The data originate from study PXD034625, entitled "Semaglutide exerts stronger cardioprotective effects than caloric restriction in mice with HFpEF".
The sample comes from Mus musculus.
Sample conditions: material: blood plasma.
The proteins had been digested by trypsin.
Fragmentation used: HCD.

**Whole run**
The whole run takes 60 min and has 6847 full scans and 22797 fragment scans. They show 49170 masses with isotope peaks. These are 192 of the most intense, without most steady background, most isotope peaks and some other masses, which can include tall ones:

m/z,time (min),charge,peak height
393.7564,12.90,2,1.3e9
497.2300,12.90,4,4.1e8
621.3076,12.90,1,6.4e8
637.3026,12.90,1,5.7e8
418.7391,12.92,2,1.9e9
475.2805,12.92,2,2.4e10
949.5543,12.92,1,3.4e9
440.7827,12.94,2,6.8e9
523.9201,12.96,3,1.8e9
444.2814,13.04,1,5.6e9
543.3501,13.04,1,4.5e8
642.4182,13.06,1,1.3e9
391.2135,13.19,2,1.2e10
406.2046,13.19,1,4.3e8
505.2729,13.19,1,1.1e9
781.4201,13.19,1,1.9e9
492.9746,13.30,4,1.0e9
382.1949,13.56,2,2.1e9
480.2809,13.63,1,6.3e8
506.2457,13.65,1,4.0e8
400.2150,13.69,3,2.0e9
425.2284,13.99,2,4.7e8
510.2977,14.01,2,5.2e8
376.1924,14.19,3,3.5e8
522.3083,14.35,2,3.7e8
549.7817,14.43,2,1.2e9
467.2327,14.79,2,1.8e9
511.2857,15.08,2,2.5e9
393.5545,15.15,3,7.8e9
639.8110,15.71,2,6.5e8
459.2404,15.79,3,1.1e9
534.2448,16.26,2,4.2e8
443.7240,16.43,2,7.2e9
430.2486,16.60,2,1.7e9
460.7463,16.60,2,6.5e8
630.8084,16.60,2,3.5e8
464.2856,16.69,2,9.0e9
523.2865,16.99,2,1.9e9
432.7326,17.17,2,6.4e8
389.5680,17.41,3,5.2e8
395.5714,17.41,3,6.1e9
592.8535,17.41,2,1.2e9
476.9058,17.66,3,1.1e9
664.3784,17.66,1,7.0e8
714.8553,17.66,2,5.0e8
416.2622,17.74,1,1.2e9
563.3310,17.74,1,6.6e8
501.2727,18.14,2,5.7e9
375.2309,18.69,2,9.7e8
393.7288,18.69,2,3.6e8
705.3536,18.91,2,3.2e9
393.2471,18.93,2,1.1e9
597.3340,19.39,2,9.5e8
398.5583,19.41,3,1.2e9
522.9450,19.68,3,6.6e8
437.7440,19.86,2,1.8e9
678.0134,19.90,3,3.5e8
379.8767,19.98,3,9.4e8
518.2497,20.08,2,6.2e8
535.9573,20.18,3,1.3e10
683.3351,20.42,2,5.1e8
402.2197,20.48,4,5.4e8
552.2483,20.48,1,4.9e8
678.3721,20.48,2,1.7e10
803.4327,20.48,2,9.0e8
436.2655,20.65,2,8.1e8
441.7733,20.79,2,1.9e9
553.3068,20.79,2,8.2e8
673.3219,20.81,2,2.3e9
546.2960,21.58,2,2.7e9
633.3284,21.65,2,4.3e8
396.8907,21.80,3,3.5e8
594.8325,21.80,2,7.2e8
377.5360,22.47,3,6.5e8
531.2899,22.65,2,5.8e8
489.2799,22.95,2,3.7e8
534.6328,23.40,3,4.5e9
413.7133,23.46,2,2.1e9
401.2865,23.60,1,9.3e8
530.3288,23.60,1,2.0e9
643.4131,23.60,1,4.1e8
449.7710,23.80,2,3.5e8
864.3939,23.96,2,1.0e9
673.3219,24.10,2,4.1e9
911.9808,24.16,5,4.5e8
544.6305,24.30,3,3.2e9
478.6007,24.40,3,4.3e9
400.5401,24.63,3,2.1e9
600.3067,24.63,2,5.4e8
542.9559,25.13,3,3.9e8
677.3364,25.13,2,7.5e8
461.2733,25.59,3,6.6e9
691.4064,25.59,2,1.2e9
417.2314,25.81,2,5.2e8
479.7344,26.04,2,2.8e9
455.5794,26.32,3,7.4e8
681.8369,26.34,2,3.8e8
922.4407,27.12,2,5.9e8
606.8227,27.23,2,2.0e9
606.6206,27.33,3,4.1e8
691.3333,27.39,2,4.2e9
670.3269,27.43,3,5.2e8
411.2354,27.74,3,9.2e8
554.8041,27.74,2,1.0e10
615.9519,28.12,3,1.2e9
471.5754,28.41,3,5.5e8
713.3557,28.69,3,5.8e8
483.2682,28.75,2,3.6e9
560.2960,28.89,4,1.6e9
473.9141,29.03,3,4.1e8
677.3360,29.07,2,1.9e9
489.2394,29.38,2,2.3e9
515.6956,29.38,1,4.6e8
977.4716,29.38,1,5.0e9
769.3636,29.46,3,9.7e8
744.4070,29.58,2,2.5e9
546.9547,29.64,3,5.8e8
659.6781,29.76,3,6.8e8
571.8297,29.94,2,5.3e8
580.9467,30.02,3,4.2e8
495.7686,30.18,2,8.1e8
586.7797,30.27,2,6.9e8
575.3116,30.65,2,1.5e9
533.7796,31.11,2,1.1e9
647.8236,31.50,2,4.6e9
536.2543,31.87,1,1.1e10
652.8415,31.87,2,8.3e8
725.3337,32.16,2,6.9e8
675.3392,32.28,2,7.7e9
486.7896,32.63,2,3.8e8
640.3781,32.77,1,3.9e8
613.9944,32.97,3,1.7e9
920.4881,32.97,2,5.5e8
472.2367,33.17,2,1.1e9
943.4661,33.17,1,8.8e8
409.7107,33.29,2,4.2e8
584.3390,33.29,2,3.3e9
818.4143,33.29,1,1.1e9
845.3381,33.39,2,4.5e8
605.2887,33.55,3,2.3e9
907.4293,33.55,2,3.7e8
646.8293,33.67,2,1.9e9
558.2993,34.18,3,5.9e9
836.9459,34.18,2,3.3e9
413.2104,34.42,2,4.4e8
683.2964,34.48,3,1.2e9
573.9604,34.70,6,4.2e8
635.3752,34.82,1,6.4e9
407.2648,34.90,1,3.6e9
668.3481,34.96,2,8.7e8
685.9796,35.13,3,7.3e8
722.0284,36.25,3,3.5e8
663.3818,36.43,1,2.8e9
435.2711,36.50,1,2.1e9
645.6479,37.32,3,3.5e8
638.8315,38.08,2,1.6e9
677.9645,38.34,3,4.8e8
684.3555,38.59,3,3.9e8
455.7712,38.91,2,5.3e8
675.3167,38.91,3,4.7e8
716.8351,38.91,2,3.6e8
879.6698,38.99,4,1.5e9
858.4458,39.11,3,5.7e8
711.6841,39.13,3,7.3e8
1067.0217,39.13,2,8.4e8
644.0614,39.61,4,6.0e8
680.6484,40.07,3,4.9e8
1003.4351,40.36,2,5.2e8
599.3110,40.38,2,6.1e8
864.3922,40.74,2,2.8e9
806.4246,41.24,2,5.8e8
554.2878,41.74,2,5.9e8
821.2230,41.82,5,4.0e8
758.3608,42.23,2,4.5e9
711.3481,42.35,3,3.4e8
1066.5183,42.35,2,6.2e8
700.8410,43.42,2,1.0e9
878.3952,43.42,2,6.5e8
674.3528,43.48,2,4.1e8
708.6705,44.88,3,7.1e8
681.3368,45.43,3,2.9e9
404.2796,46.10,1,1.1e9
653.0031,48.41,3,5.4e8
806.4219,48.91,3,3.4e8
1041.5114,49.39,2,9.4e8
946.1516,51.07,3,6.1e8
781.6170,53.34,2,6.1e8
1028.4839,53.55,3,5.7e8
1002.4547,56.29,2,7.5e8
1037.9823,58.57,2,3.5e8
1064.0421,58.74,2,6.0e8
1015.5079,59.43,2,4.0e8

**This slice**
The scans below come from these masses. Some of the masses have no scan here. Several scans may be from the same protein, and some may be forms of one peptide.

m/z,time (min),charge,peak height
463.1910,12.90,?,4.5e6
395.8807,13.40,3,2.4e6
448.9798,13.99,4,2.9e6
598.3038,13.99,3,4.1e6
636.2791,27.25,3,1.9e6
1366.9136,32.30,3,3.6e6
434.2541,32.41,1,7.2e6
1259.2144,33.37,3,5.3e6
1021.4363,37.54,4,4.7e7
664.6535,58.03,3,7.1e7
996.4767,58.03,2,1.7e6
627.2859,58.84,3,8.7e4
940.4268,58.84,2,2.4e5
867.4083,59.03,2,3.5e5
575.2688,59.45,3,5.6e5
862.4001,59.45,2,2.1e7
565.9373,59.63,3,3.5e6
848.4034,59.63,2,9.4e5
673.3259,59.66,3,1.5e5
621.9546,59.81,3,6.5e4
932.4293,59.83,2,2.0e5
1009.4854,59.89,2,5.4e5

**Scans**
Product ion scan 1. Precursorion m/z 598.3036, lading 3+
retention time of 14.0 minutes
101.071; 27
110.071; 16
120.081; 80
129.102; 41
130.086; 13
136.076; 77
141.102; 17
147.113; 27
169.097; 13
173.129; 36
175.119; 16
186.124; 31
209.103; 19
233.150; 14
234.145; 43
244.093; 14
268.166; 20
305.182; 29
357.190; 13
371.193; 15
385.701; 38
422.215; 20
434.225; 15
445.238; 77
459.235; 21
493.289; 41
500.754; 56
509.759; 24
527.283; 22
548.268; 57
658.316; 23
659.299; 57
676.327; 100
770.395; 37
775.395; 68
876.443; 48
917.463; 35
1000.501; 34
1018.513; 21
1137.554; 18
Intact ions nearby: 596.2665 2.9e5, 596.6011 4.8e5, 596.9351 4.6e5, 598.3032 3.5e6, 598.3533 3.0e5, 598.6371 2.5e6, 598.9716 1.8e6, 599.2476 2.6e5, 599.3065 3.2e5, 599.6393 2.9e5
Hits: {"[+57.0215]-VKAHYGGFTVQNEASK": "possible, 55%", "VK[+57.0215]AHYGGFTVQNEASK": "unlikely, 10%", "VKAH[+57.0215]YGGFTVQNEASK": "unlikely, 5%"}
The peaks do not settle the modification site.
Annotation for the leading candidate: 101.071 imm(Q), 110.071 imm(H), 120.081 imm(F), 129.102 a1, 130.086 y1-NH3, 136.076 imm(Y), 147.113 y1, 209.103 y4-NH3^2, 234.145 y2, 244.093 int. NE, 268.166 b2-NH3, 305.182 y3, 357.190 b6^2, 385.701 b7^2, 434.225 y4, 459.235 b8^2, 493.289 b4, 500.754 b9-H2O^2, 509.759 b9^2, 548.268 y5, 658.316 y6-H2O, 659.299 y6-NH3, 676.327 y6, 770.395 b7, 775.395 y7, 876.443 y8, 917.463 b8, 1000.501 b9-H2O, 1018.513 b9, 1137.554 y11

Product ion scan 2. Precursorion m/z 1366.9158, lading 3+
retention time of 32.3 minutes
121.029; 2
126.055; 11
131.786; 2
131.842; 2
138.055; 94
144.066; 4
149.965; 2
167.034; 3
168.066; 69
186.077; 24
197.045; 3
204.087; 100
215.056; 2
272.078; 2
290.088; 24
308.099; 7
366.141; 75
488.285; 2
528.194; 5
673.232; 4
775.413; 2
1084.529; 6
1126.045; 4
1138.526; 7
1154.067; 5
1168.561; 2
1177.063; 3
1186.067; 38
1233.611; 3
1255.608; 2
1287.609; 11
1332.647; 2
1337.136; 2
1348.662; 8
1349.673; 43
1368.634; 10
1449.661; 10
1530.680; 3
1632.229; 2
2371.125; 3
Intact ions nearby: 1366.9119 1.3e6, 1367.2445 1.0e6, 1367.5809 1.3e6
Hits: no peptide assigned

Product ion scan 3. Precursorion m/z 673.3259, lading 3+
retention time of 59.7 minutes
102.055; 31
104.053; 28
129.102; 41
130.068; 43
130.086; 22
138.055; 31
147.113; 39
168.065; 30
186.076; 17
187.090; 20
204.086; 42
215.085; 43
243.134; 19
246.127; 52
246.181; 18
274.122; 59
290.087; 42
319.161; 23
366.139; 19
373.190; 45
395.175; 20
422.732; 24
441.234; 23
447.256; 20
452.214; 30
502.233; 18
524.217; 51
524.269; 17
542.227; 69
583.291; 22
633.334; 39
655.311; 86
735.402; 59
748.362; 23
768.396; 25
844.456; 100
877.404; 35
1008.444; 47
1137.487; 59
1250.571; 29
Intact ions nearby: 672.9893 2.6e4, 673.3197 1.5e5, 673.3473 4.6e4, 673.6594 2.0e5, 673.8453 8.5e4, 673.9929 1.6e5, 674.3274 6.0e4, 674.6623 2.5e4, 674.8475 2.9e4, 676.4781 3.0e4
Hits: {"[+26.0157]-MGPTELLIEMEDWKGDK": "probable, 90%"}
Annotation: 102.055 imm(E), 104.053 imm(M), 129.102 y1-H2O, 130.068 a1, 130.086 y1-NH3, 147.113 y1, 187.090 a2, 215.085 b2, 243.134 int. EL, 319.161 y3, 395.175 b4-H2O, 441.234 int. PTEL, 447.256 y4, 524.217 b5-H2O, 542.227 b5, 633.334 y5, 655.311 b6, 748.362 y6, 768.396 b7, 877.404 y7, 1008.444 y8, 1137.487 y9, 1250.571 y10

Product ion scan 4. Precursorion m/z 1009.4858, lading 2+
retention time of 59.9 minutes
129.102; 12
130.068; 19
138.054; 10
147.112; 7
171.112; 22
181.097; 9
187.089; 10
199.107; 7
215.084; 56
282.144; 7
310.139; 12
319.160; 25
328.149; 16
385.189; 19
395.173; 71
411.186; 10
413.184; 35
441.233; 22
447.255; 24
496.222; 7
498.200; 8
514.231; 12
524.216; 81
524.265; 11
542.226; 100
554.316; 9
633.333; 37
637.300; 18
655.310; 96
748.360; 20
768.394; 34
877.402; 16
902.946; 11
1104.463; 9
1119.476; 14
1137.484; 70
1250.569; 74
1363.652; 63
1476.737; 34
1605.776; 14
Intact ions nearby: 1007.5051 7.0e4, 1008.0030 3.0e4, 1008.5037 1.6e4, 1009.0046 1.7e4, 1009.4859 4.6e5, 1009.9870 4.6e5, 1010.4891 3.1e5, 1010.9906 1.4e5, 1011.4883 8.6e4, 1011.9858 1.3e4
Same neutral mass as scan 3, in a different charge state and at about the same time. The peaks in common include that scan's y1, y3, y4, y5, y6, y7, y9 and y10.
Hits: {"[+26.0157]-MGPTELLIEMEDWKGDK": "probable, 90%"}
Annotation: 129.102 y1-H2O, 130.068 a1, 147.112 y1, 171.112 int. PT-CO, 181.097 int. PT-H2O, 187.089 a2, 199.107 int. PT, 215.084 b2, 310.139 int. PTE-H2O, 319.160 y3, 328.149 int. PTE, 385.189 a4, 395.173 b4-H2O, 413.184 b4, 441.233 int. PTEL, 447.255 y4, 514.231 a5, 524.216 b5-H2O, 542.226 b5, 554.316 int. PTELL, 633.333 y5, 637.300 b6-H2O, 655.310 b6, 748.360 y6, 768.394 b7, 877.402 y7, 1119.476 y9-H2O, 1137.484 y9, 1250.569 y10, 1363.652 y11, 1476.737 y12, 1605.776 y13

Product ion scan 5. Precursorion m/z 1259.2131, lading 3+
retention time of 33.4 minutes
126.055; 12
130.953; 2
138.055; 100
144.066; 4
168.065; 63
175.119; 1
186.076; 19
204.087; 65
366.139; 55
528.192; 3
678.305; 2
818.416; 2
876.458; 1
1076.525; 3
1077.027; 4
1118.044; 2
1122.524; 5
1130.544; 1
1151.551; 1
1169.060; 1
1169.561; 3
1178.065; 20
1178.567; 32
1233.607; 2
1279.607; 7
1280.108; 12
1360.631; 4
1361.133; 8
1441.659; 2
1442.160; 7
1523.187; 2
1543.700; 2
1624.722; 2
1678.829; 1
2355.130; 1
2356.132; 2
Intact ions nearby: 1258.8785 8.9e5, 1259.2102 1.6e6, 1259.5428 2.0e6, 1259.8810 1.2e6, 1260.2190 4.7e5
Hits: no reliable match

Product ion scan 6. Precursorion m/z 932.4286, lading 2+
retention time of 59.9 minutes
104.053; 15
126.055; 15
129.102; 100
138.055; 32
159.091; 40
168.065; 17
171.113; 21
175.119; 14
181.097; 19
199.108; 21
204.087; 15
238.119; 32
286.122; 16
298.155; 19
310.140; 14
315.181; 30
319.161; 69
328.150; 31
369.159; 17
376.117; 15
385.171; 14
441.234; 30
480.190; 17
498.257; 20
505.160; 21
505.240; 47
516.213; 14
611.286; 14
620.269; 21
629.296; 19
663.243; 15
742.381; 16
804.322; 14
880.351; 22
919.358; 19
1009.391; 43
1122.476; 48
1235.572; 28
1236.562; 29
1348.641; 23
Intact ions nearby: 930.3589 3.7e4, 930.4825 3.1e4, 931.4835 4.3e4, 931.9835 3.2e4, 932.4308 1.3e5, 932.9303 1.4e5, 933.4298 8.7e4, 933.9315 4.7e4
Hits: {"MGPTELLIEMEDWKGD": "confident, 99%"}
Annotation: 104.053 imm(M), 159.091 imm(W), 171.113 int. PT-CO, 181.097 int. PT-H2O, 199.108 int. PT, 286.122 b3, 310.140 int. PTE-H2O, 315.181 int. WK, 319.161 y3, 328.150 int. PTE, 369.159 b4-H2O, 376.117 int. MED, 385.171 int. GPTE, 441.234 int. PTEL, 505.160 int. EMED, 505.240 y4, 516.213 b5, 611.286 b6-H2O, 620.269 y5, 629.296 b6, 742.381 b7, 880.351 y7, 1009.391 y8, 1122.476 y9, 1235.572 y10, 1348.641 y11

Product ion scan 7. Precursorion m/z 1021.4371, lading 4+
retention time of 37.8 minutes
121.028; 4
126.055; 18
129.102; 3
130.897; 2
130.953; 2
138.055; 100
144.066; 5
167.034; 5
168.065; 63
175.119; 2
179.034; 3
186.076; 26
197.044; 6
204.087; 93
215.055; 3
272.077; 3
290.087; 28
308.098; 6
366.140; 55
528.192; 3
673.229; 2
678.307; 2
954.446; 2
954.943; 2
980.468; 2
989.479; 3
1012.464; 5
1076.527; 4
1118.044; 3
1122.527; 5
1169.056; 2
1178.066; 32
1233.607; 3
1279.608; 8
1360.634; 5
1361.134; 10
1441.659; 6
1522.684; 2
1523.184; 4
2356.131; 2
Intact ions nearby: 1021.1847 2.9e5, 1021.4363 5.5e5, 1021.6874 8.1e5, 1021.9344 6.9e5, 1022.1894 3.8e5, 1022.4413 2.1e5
Hits: none found

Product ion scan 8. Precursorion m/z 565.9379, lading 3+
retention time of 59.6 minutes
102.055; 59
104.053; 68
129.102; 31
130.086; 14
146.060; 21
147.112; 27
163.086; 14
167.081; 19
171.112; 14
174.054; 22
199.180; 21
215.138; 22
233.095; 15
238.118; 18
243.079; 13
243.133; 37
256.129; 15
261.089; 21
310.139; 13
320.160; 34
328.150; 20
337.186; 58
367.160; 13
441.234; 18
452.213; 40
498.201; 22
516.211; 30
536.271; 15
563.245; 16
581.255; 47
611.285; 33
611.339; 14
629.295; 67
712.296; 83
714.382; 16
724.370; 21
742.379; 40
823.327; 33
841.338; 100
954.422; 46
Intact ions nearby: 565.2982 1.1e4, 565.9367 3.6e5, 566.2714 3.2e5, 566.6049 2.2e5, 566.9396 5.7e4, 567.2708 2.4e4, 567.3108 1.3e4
Relative to scan 6, this peptide measures about 168.05 Da lighter. Shared peaks include that scan's b5, b6 and b7. Moved by the same mass: scan 6's y4 to 337.186 (y2 here), y5 to 452.213 (y3 here), y7 to 712.296 (y5 here), y8 to 841.338 (y6 here), y9 to 954.422 (y7 here).
Hits: {"MGPTELLIEMEDW[+3.9949]K": "probable, 90%"}
Annotation: 102.055 imm(E), 104.053 imm(M), 129.102 y1-H2O, 130.086 y1-NH3, 147.112 y1, 215.138 int. EL-CO, 233.095 int. EM-CO, 238.118 int. GPT-H2O, 243.079 int. EM-H2O, 243.133 int. EL, 256.129 int. GPT, 261.089 int. EM, 310.139 int. PTE-H2O, 320.160 y2-NH3, 328.150 int. PTE, 337.186 y2, 441.234 int. PTEL, 452.213 y3, 498.201 b5-H2O, 516.211 b5, 563.245 y4-H2O, 581.255 y4, 611.285 b6-H2O, 629.295 b6, 712.296 y5, 714.382 a7, 724.370 b7-H2O, 742.379 b7, 823.327 y6-H2O, 841.338 y6, 954.422 y7

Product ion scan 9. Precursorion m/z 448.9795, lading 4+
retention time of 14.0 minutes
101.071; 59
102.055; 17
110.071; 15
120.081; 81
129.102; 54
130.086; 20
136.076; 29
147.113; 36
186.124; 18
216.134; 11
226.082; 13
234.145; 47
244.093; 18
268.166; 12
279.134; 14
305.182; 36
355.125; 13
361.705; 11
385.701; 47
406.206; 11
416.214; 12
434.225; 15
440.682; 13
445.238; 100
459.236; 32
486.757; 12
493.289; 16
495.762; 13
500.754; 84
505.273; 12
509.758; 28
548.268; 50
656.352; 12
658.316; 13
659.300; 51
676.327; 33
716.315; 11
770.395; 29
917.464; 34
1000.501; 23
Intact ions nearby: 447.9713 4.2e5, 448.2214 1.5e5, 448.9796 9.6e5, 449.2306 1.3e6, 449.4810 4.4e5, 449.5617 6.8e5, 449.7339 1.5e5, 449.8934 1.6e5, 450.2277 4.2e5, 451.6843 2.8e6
Hits: {"[+57.0215]-VKAHYGGFTVQNEASK": "possible, 55%", "VKAH[+57.0215]YGGFTVQNEASK": "unlikely, 10%", "VK[+57.0215]AHYGGFTVQNEASK": "unlikely, 10%"}
The peaks do not settle the modification site.
Annotation for the leading candidate: 101.071 imm(Q), 102.055 imm(E), 110.071 imm(H), 120.081 imm(F), 129.102 a1, 130.086 y1-NH3, 136.076 imm(Y), 147.113 y1, 216.134 y2-H2O, 226.082 int. NE-H2O, 234.145 y2, 244.093 int. NE, 268.166 b2-NH3, 305.182 y3, 385.701 b7^2, 416.214 y4-H2O, 434.225 y4, 459.236 b8^2, 493.289 b4, 500.754 b9-H2O^2, 509.758 b9^2, 548.268 y5, 656.352 b5, 658.316 y6-H2O, 659.300 y6-NH3, 676.327 y6, 770.395 b7, 917.464 b8, 1000.501 b9-H2O

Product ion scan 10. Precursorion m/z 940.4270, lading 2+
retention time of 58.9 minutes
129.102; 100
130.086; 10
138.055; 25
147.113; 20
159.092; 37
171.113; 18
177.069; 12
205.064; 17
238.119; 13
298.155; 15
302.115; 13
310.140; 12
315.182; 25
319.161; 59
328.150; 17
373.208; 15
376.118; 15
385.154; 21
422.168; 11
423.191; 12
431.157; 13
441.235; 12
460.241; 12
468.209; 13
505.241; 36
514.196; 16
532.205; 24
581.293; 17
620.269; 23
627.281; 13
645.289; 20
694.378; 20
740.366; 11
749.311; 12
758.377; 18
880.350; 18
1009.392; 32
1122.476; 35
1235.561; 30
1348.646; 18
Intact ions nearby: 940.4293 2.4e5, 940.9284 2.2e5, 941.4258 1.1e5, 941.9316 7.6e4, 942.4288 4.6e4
Relative to scan 6, this peptide measures about 16.00 Da heavier. Recurring here: scan 6's y3, y4, y5, y7, y8, y9, y10 and y11. Shifted by that mass: that scan's b3 to 302.115, b5 to 532.205, b6 to 645.289, b7 to 758.377.
Hits: {"M[+15.9949]GPTELLIEMEDWKGD": "confident, 98%"}
Annotation: 159.092 imm(W), 177.069 a2, 205.064 b2, 238.119 b3-CH4SO, 302.115 b3, 310.140 int. PTE-H2O, 315.182 int. WK, 319.161 y3, 328.150 int. PTE, 376.118 int. MED, 385.154 b4-H2O, 431.157 int. EDW, 441.235 int. PTEL, 468.209 b5-CH4SO, 505.241 y4, 514.196 b5-H2O, 532.205 b5, 581.293 b6-CH4SO, 620.269 y5, 627.281 b6-H2O, 645.289 b6, 694.378 b7-CH4SO, 740.366 b7-H2O, 749.311 y6, 758.377 b7, 880.350 y7, 1009.392 y8, 1122.476 y9, 1235.561 y10, 1348.646 y11

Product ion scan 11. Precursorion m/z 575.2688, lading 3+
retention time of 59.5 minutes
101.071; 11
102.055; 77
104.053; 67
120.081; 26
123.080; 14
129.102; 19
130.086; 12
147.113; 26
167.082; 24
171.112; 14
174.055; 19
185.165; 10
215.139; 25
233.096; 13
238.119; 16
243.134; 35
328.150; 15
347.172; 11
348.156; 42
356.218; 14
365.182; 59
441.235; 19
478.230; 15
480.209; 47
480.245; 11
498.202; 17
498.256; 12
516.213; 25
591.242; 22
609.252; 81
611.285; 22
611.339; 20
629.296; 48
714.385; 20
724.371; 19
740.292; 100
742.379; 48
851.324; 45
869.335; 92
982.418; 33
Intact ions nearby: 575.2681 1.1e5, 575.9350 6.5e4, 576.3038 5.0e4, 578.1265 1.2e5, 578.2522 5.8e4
Relative to scan 8, this peptide measures about 27.99 Da heavier. Recurring here: scan 8's b5, b6, b7 and y1. Shifted by that mass: that scan's y2 to 365.182, y3 to 480.209, y4 to 609.252, y5 to 740.292, y6 to 869.335.
Hits: {"MGPTELLIEMEDW[+31.9898]K": "probable, 90%"}
Annotation: 102.055 imm(E), 104.053 imm(M), 129.102 y1-H2O, 130.086 y1-NH3, 147.113 y1, 215.139 int. EL-CO, 243.134 int. EL, 328.150 int. PTE, 347.172 y2-H2O, 348.156 y2-NH3, 356.218 int. ELL, 365.182 y2, 441.235 int. PTEL, 480.209 y3, 498.202 b5-H2O, 516.213 b5, 591.242 y4-H2O, 609.252 y4, 611.285 b6-H2O, 629.296 b6, 714.385 a7, 724.371 b7-H2O, 740.292 y5, 742.379 b7, 851.324 y6-H2O, 869.335 y6, 982.418 y7

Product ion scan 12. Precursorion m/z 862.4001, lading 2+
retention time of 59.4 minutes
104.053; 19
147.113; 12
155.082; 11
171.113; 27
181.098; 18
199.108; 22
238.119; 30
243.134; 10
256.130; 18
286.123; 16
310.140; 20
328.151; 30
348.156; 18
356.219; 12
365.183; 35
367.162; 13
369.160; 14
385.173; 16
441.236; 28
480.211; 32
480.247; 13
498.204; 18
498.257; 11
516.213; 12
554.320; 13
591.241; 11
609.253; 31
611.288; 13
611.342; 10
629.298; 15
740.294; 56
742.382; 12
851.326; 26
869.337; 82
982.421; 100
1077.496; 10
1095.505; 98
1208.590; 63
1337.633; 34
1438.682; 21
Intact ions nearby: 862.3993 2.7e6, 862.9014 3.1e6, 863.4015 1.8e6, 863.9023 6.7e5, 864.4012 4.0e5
Same neutral mass as scan 11, at another charge and at about the same time. Shared peaks include that scan's b7, y1, y2, y3, y4, y5, y6 and y7.
Hits: {"MGPTELLIEMEDW[+31.9898]K": "probable, 90%"}
Annotation: 104.053 imm(M), 147.113 y1, 155.082 int. GP, 171.113 int. PT-CO, 181.098 int. PT-H2O, 199.108 int. PT, 238.119 int. GPT-H2O, 243.134 int. EL, 256.130 int. GPT, 286.123 b3, 310.140 int. PTE-H2O, 328.151 int. PTE, 348.156 y2-NH3, 356.219 int. ELL, 365.183 y2, 369.160 b4-H2O, 385.173 int. GPTE, 441.236 int. PTEL, 480.211 y3, 498.204 b5-H2O, 516.213 b5, 554.320 int. PTELL, 591.241 y4-H2O, 609.253 y4, 611.288 b6-H2O, 629.298 b6, 740.294 y5, 742.382 b7, 851.326 y6-H2O, 869.337 y6, 982.421 y7, 1077.496 y8-H2O, 1095.505 y8, 1208.590 y9, 1337.633 y10, 1438.682 y11

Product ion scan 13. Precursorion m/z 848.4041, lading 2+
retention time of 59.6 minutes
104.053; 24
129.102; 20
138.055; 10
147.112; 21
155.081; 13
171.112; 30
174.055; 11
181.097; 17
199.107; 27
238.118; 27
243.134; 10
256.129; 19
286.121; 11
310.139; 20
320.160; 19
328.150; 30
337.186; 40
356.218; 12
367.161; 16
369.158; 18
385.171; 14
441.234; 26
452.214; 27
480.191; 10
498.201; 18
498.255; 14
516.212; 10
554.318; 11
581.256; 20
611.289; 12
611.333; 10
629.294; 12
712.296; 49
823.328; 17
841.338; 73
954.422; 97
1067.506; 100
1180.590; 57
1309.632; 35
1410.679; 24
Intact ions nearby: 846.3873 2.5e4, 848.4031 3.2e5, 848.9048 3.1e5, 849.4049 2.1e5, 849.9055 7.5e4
Same neutral mass as scan 8, in a different charge state and at about the same time. Recurring here: scan 8's b6, y1, y2, y3, y4, y5, y6 and y7.
Hits: {"MGPTELLIEMEDW[+3.9949]K": "probable, 90%"}
Annotation: 104.053 imm(M), 129.102 y1-H2O, 147.112 y1, 155.081 int. GP, 171.112 int. PT-CO, 181.097 int. PT-H2O, 199.107 int. PT, 238.118 int. GPT-H2O, 243.134 int. EL, 256.129 int. GPT, 286.121 b3, 310.139 int. PTE-H2O, 320.160 y2-NH3, 328.150 int. PTE, 337.186 y2, 356.218 int. ELL, 369.158 b4-H2O, 385.171 int. GPTE, 441.234 int. PTEL, 452.214 y3, 498.201 b5-H2O, 516.212 b5, 554.318 int. PTELL, 581.256 y4, 611.289 b6-H2O, 629.294 b6, 712.296 y5, 823.328 y6-H2O, 841.338 y6, 954.422 y7, 1067.506 y8, 1180.590 y9, 1309.632 y10, 1410.679 y11

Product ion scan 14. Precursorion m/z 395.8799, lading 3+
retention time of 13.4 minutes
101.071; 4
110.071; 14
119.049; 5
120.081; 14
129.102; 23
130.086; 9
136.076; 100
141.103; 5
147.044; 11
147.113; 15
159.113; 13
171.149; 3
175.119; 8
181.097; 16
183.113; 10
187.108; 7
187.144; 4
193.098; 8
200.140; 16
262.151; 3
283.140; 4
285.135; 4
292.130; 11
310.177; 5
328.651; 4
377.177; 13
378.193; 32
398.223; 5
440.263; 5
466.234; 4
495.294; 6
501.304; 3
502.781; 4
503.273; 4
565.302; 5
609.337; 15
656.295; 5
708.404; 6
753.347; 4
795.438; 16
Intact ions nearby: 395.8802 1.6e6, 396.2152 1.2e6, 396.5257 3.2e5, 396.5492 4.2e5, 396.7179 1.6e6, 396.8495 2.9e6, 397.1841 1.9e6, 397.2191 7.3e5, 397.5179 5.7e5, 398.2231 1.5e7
Hits: {"YQVSVNK[+57.0215]YK": "probable, 90%"}
Annotation: 101.071 imm(Q), 129.102 y1-H2O, 130.086 y1-NH3, 136.076 imm(Y), 147.113 y1, 159.113 int. VS-CO, 187.108 int. VS, 292.130 b2, 310.177 y2, 398.223 y6^2, 495.294 y3, 502.781 y8-H2O^2, 503.273 y8-NH3^2, 609.337 y4, 708.404 y5, 795.438 y6

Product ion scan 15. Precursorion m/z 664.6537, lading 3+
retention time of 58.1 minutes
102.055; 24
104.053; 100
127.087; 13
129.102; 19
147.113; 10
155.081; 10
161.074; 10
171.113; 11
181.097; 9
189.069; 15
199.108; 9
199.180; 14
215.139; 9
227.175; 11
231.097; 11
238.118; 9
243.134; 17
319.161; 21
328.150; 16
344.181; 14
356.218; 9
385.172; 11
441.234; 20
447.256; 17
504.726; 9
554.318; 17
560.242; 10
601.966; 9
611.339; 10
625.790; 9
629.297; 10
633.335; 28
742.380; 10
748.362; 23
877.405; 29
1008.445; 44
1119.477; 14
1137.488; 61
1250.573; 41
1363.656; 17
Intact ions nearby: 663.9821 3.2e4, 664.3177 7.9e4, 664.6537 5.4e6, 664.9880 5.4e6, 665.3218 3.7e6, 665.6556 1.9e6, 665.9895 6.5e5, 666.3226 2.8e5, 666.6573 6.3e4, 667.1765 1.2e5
Compared with scan 3, this peptide measures about 26.02 Da lighter. Shared peaks include scan 3's y3, y4, y5, y6, y7, y8, y9 and y10. Shifted by that mass: that scan's b2 to 189.069, b6 to 629.297, b7 to 742.380.
Hits: {"MGPTELLIEMEDWKGDK": "confident, 99%"}
Annotation: 102.055 imm(E), 104.053 imm(M), 127.087 int. GP-CO, 129.102 y1-H2O, 147.113 y1, 155.081 int. GP, 161.074 a2, 171.113 int. PT-CO, 181.097 int. PT-H2O, 189.069 b2, 199.108 int. PT, 199.180 int. LL-CO, 215.139 int. EL-CO, 227.175 int. LL, 231.097 int. TE, 243.134 int. EL, 319.161 y3, 328.150 int. PTE, 344.181 int. TEL, 356.218 int. ELL, 385.172 int. GPTE, 441.234 int. PTEL, 447.256 y4, 504.726 y8^2, 554.318 int. PTELL, 560.242 y9-H2O^2, 601.966 y15^3, 625.790 y10^2, 629.297 b6, 633.335 y5, 742.380 b7, 748.362 y6, 877.405 y7, 1008.445 y8, 1119.477 y9-H2O, 1137.488 y9, 1250.573 y10, 1363.656 y11

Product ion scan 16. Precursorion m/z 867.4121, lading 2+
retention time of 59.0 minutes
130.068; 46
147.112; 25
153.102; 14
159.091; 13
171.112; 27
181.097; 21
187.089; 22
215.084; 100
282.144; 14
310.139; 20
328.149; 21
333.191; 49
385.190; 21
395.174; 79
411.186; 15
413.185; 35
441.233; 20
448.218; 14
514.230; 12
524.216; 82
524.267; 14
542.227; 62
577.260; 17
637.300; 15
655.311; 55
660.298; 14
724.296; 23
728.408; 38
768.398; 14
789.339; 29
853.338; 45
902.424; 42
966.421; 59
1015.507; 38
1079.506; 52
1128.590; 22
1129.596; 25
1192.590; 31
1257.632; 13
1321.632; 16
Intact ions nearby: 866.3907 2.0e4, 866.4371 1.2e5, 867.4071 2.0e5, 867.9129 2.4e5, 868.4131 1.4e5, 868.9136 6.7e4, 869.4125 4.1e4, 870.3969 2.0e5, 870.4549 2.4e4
Against scan 3, the neutral mass is about 284.15 Da lighter. Recurring here: scan 3's b2, b5, b6, b7 and y1. Moved by the same mass: scan 3's y8 to 724.296 (y5 here), y9 to 853.338 (y6 here), y10 to 966.421 (y7 here).
Hits: {"[+26.0157]-MGPTELLIEM[+15.9949]EDWK": "probable, 85%"}
Annotation: 130.068 a1, 147.112 y1, 159.091 imm(W), 187.089 a2, 215.084 b2, 310.139 int. PTE-H2O, 328.149 int. PTE, 333.191 y2, 385.190 a4, 395.174 b4-H2O, 413.185 b4, 441.233 int. PTEL, 448.218 y3, 514.230 a5, 524.216 b5-H2O, 542.227 b5, 577.260 y4, 637.300 b6-H2O, 655.311 b6, 660.298 y5-CH4SO, 724.296 y5, 768.398 b7, 789.339 y6-CH4SO, 853.338 y6, 902.424 y7-CH4SO, 966.421 y7, 1015.507 y8-CH4SO, 1079.506 y8, 1128.590 y9-CH4SO, 1129.596 y9-CH4SO+i, 1192.590 y9, 1257.632 y10-CH4SO, 1321.632 y10

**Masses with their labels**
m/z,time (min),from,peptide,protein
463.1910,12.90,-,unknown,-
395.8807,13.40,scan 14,YQVSVNK[+57.0215]YK,Fgb
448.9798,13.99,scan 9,[+57.0215]-VKAHYGGFTVQNEASK (uncertain),"Fgb, if the peptide is right"
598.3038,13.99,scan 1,[+57.0215]-VKAHYGGFTVQNEASK (uncertain),"Fgb, if the peptide is right"
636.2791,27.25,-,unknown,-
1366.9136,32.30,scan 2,unknown,-
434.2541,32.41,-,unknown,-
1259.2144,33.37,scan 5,unknown,-
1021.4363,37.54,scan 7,unknown,-
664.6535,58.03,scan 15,MGPTELLIEMEDWKGDK,Fgb
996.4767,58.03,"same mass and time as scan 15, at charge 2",MGPTELLIEMEDWKGDK,Fgb
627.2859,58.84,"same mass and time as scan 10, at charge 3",M[+15.9949]GPTELLIEMEDWKGD,Fgb
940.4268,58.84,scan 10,M[+15.9949]GPTELLIEMEDWKGD,Fgb
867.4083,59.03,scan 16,[+26.0157]-MGPTELLIEM[+15.9949]EDWK,Fgb
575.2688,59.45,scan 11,MGPTELLIEMEDW[+31.9898]K,Fgb
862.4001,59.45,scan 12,MGPTELLIEMEDW[+31.9898]K,Fgb
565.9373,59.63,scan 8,MGPTELLIEMEDW[+3.9949]K,Fgb
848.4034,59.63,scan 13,MGPTELLIEMEDW[+3.9949]K,Fgb
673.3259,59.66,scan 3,[+26.0157]-MGPTELLIEMEDWKGDK,Fgb
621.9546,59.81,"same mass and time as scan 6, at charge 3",MGPTELLIEMEDWKGD,Fgb
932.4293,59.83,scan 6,MGPTELLIEMEDWKGD,Fgb
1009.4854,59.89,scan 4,[+26.0157]-MGPTELLIEMEDWKGDK,Fgb

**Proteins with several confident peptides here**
- Scans 3, 4, 6, 8, 10, 11, 12, 13, 14, 15 and 16: 4 peptides of Fibrinogen beta chain (Fgb, Q8K0E8). These scans cover residues 325-341 and 358-366 of its 481 residues. Scans 1 and 9 may belong here too.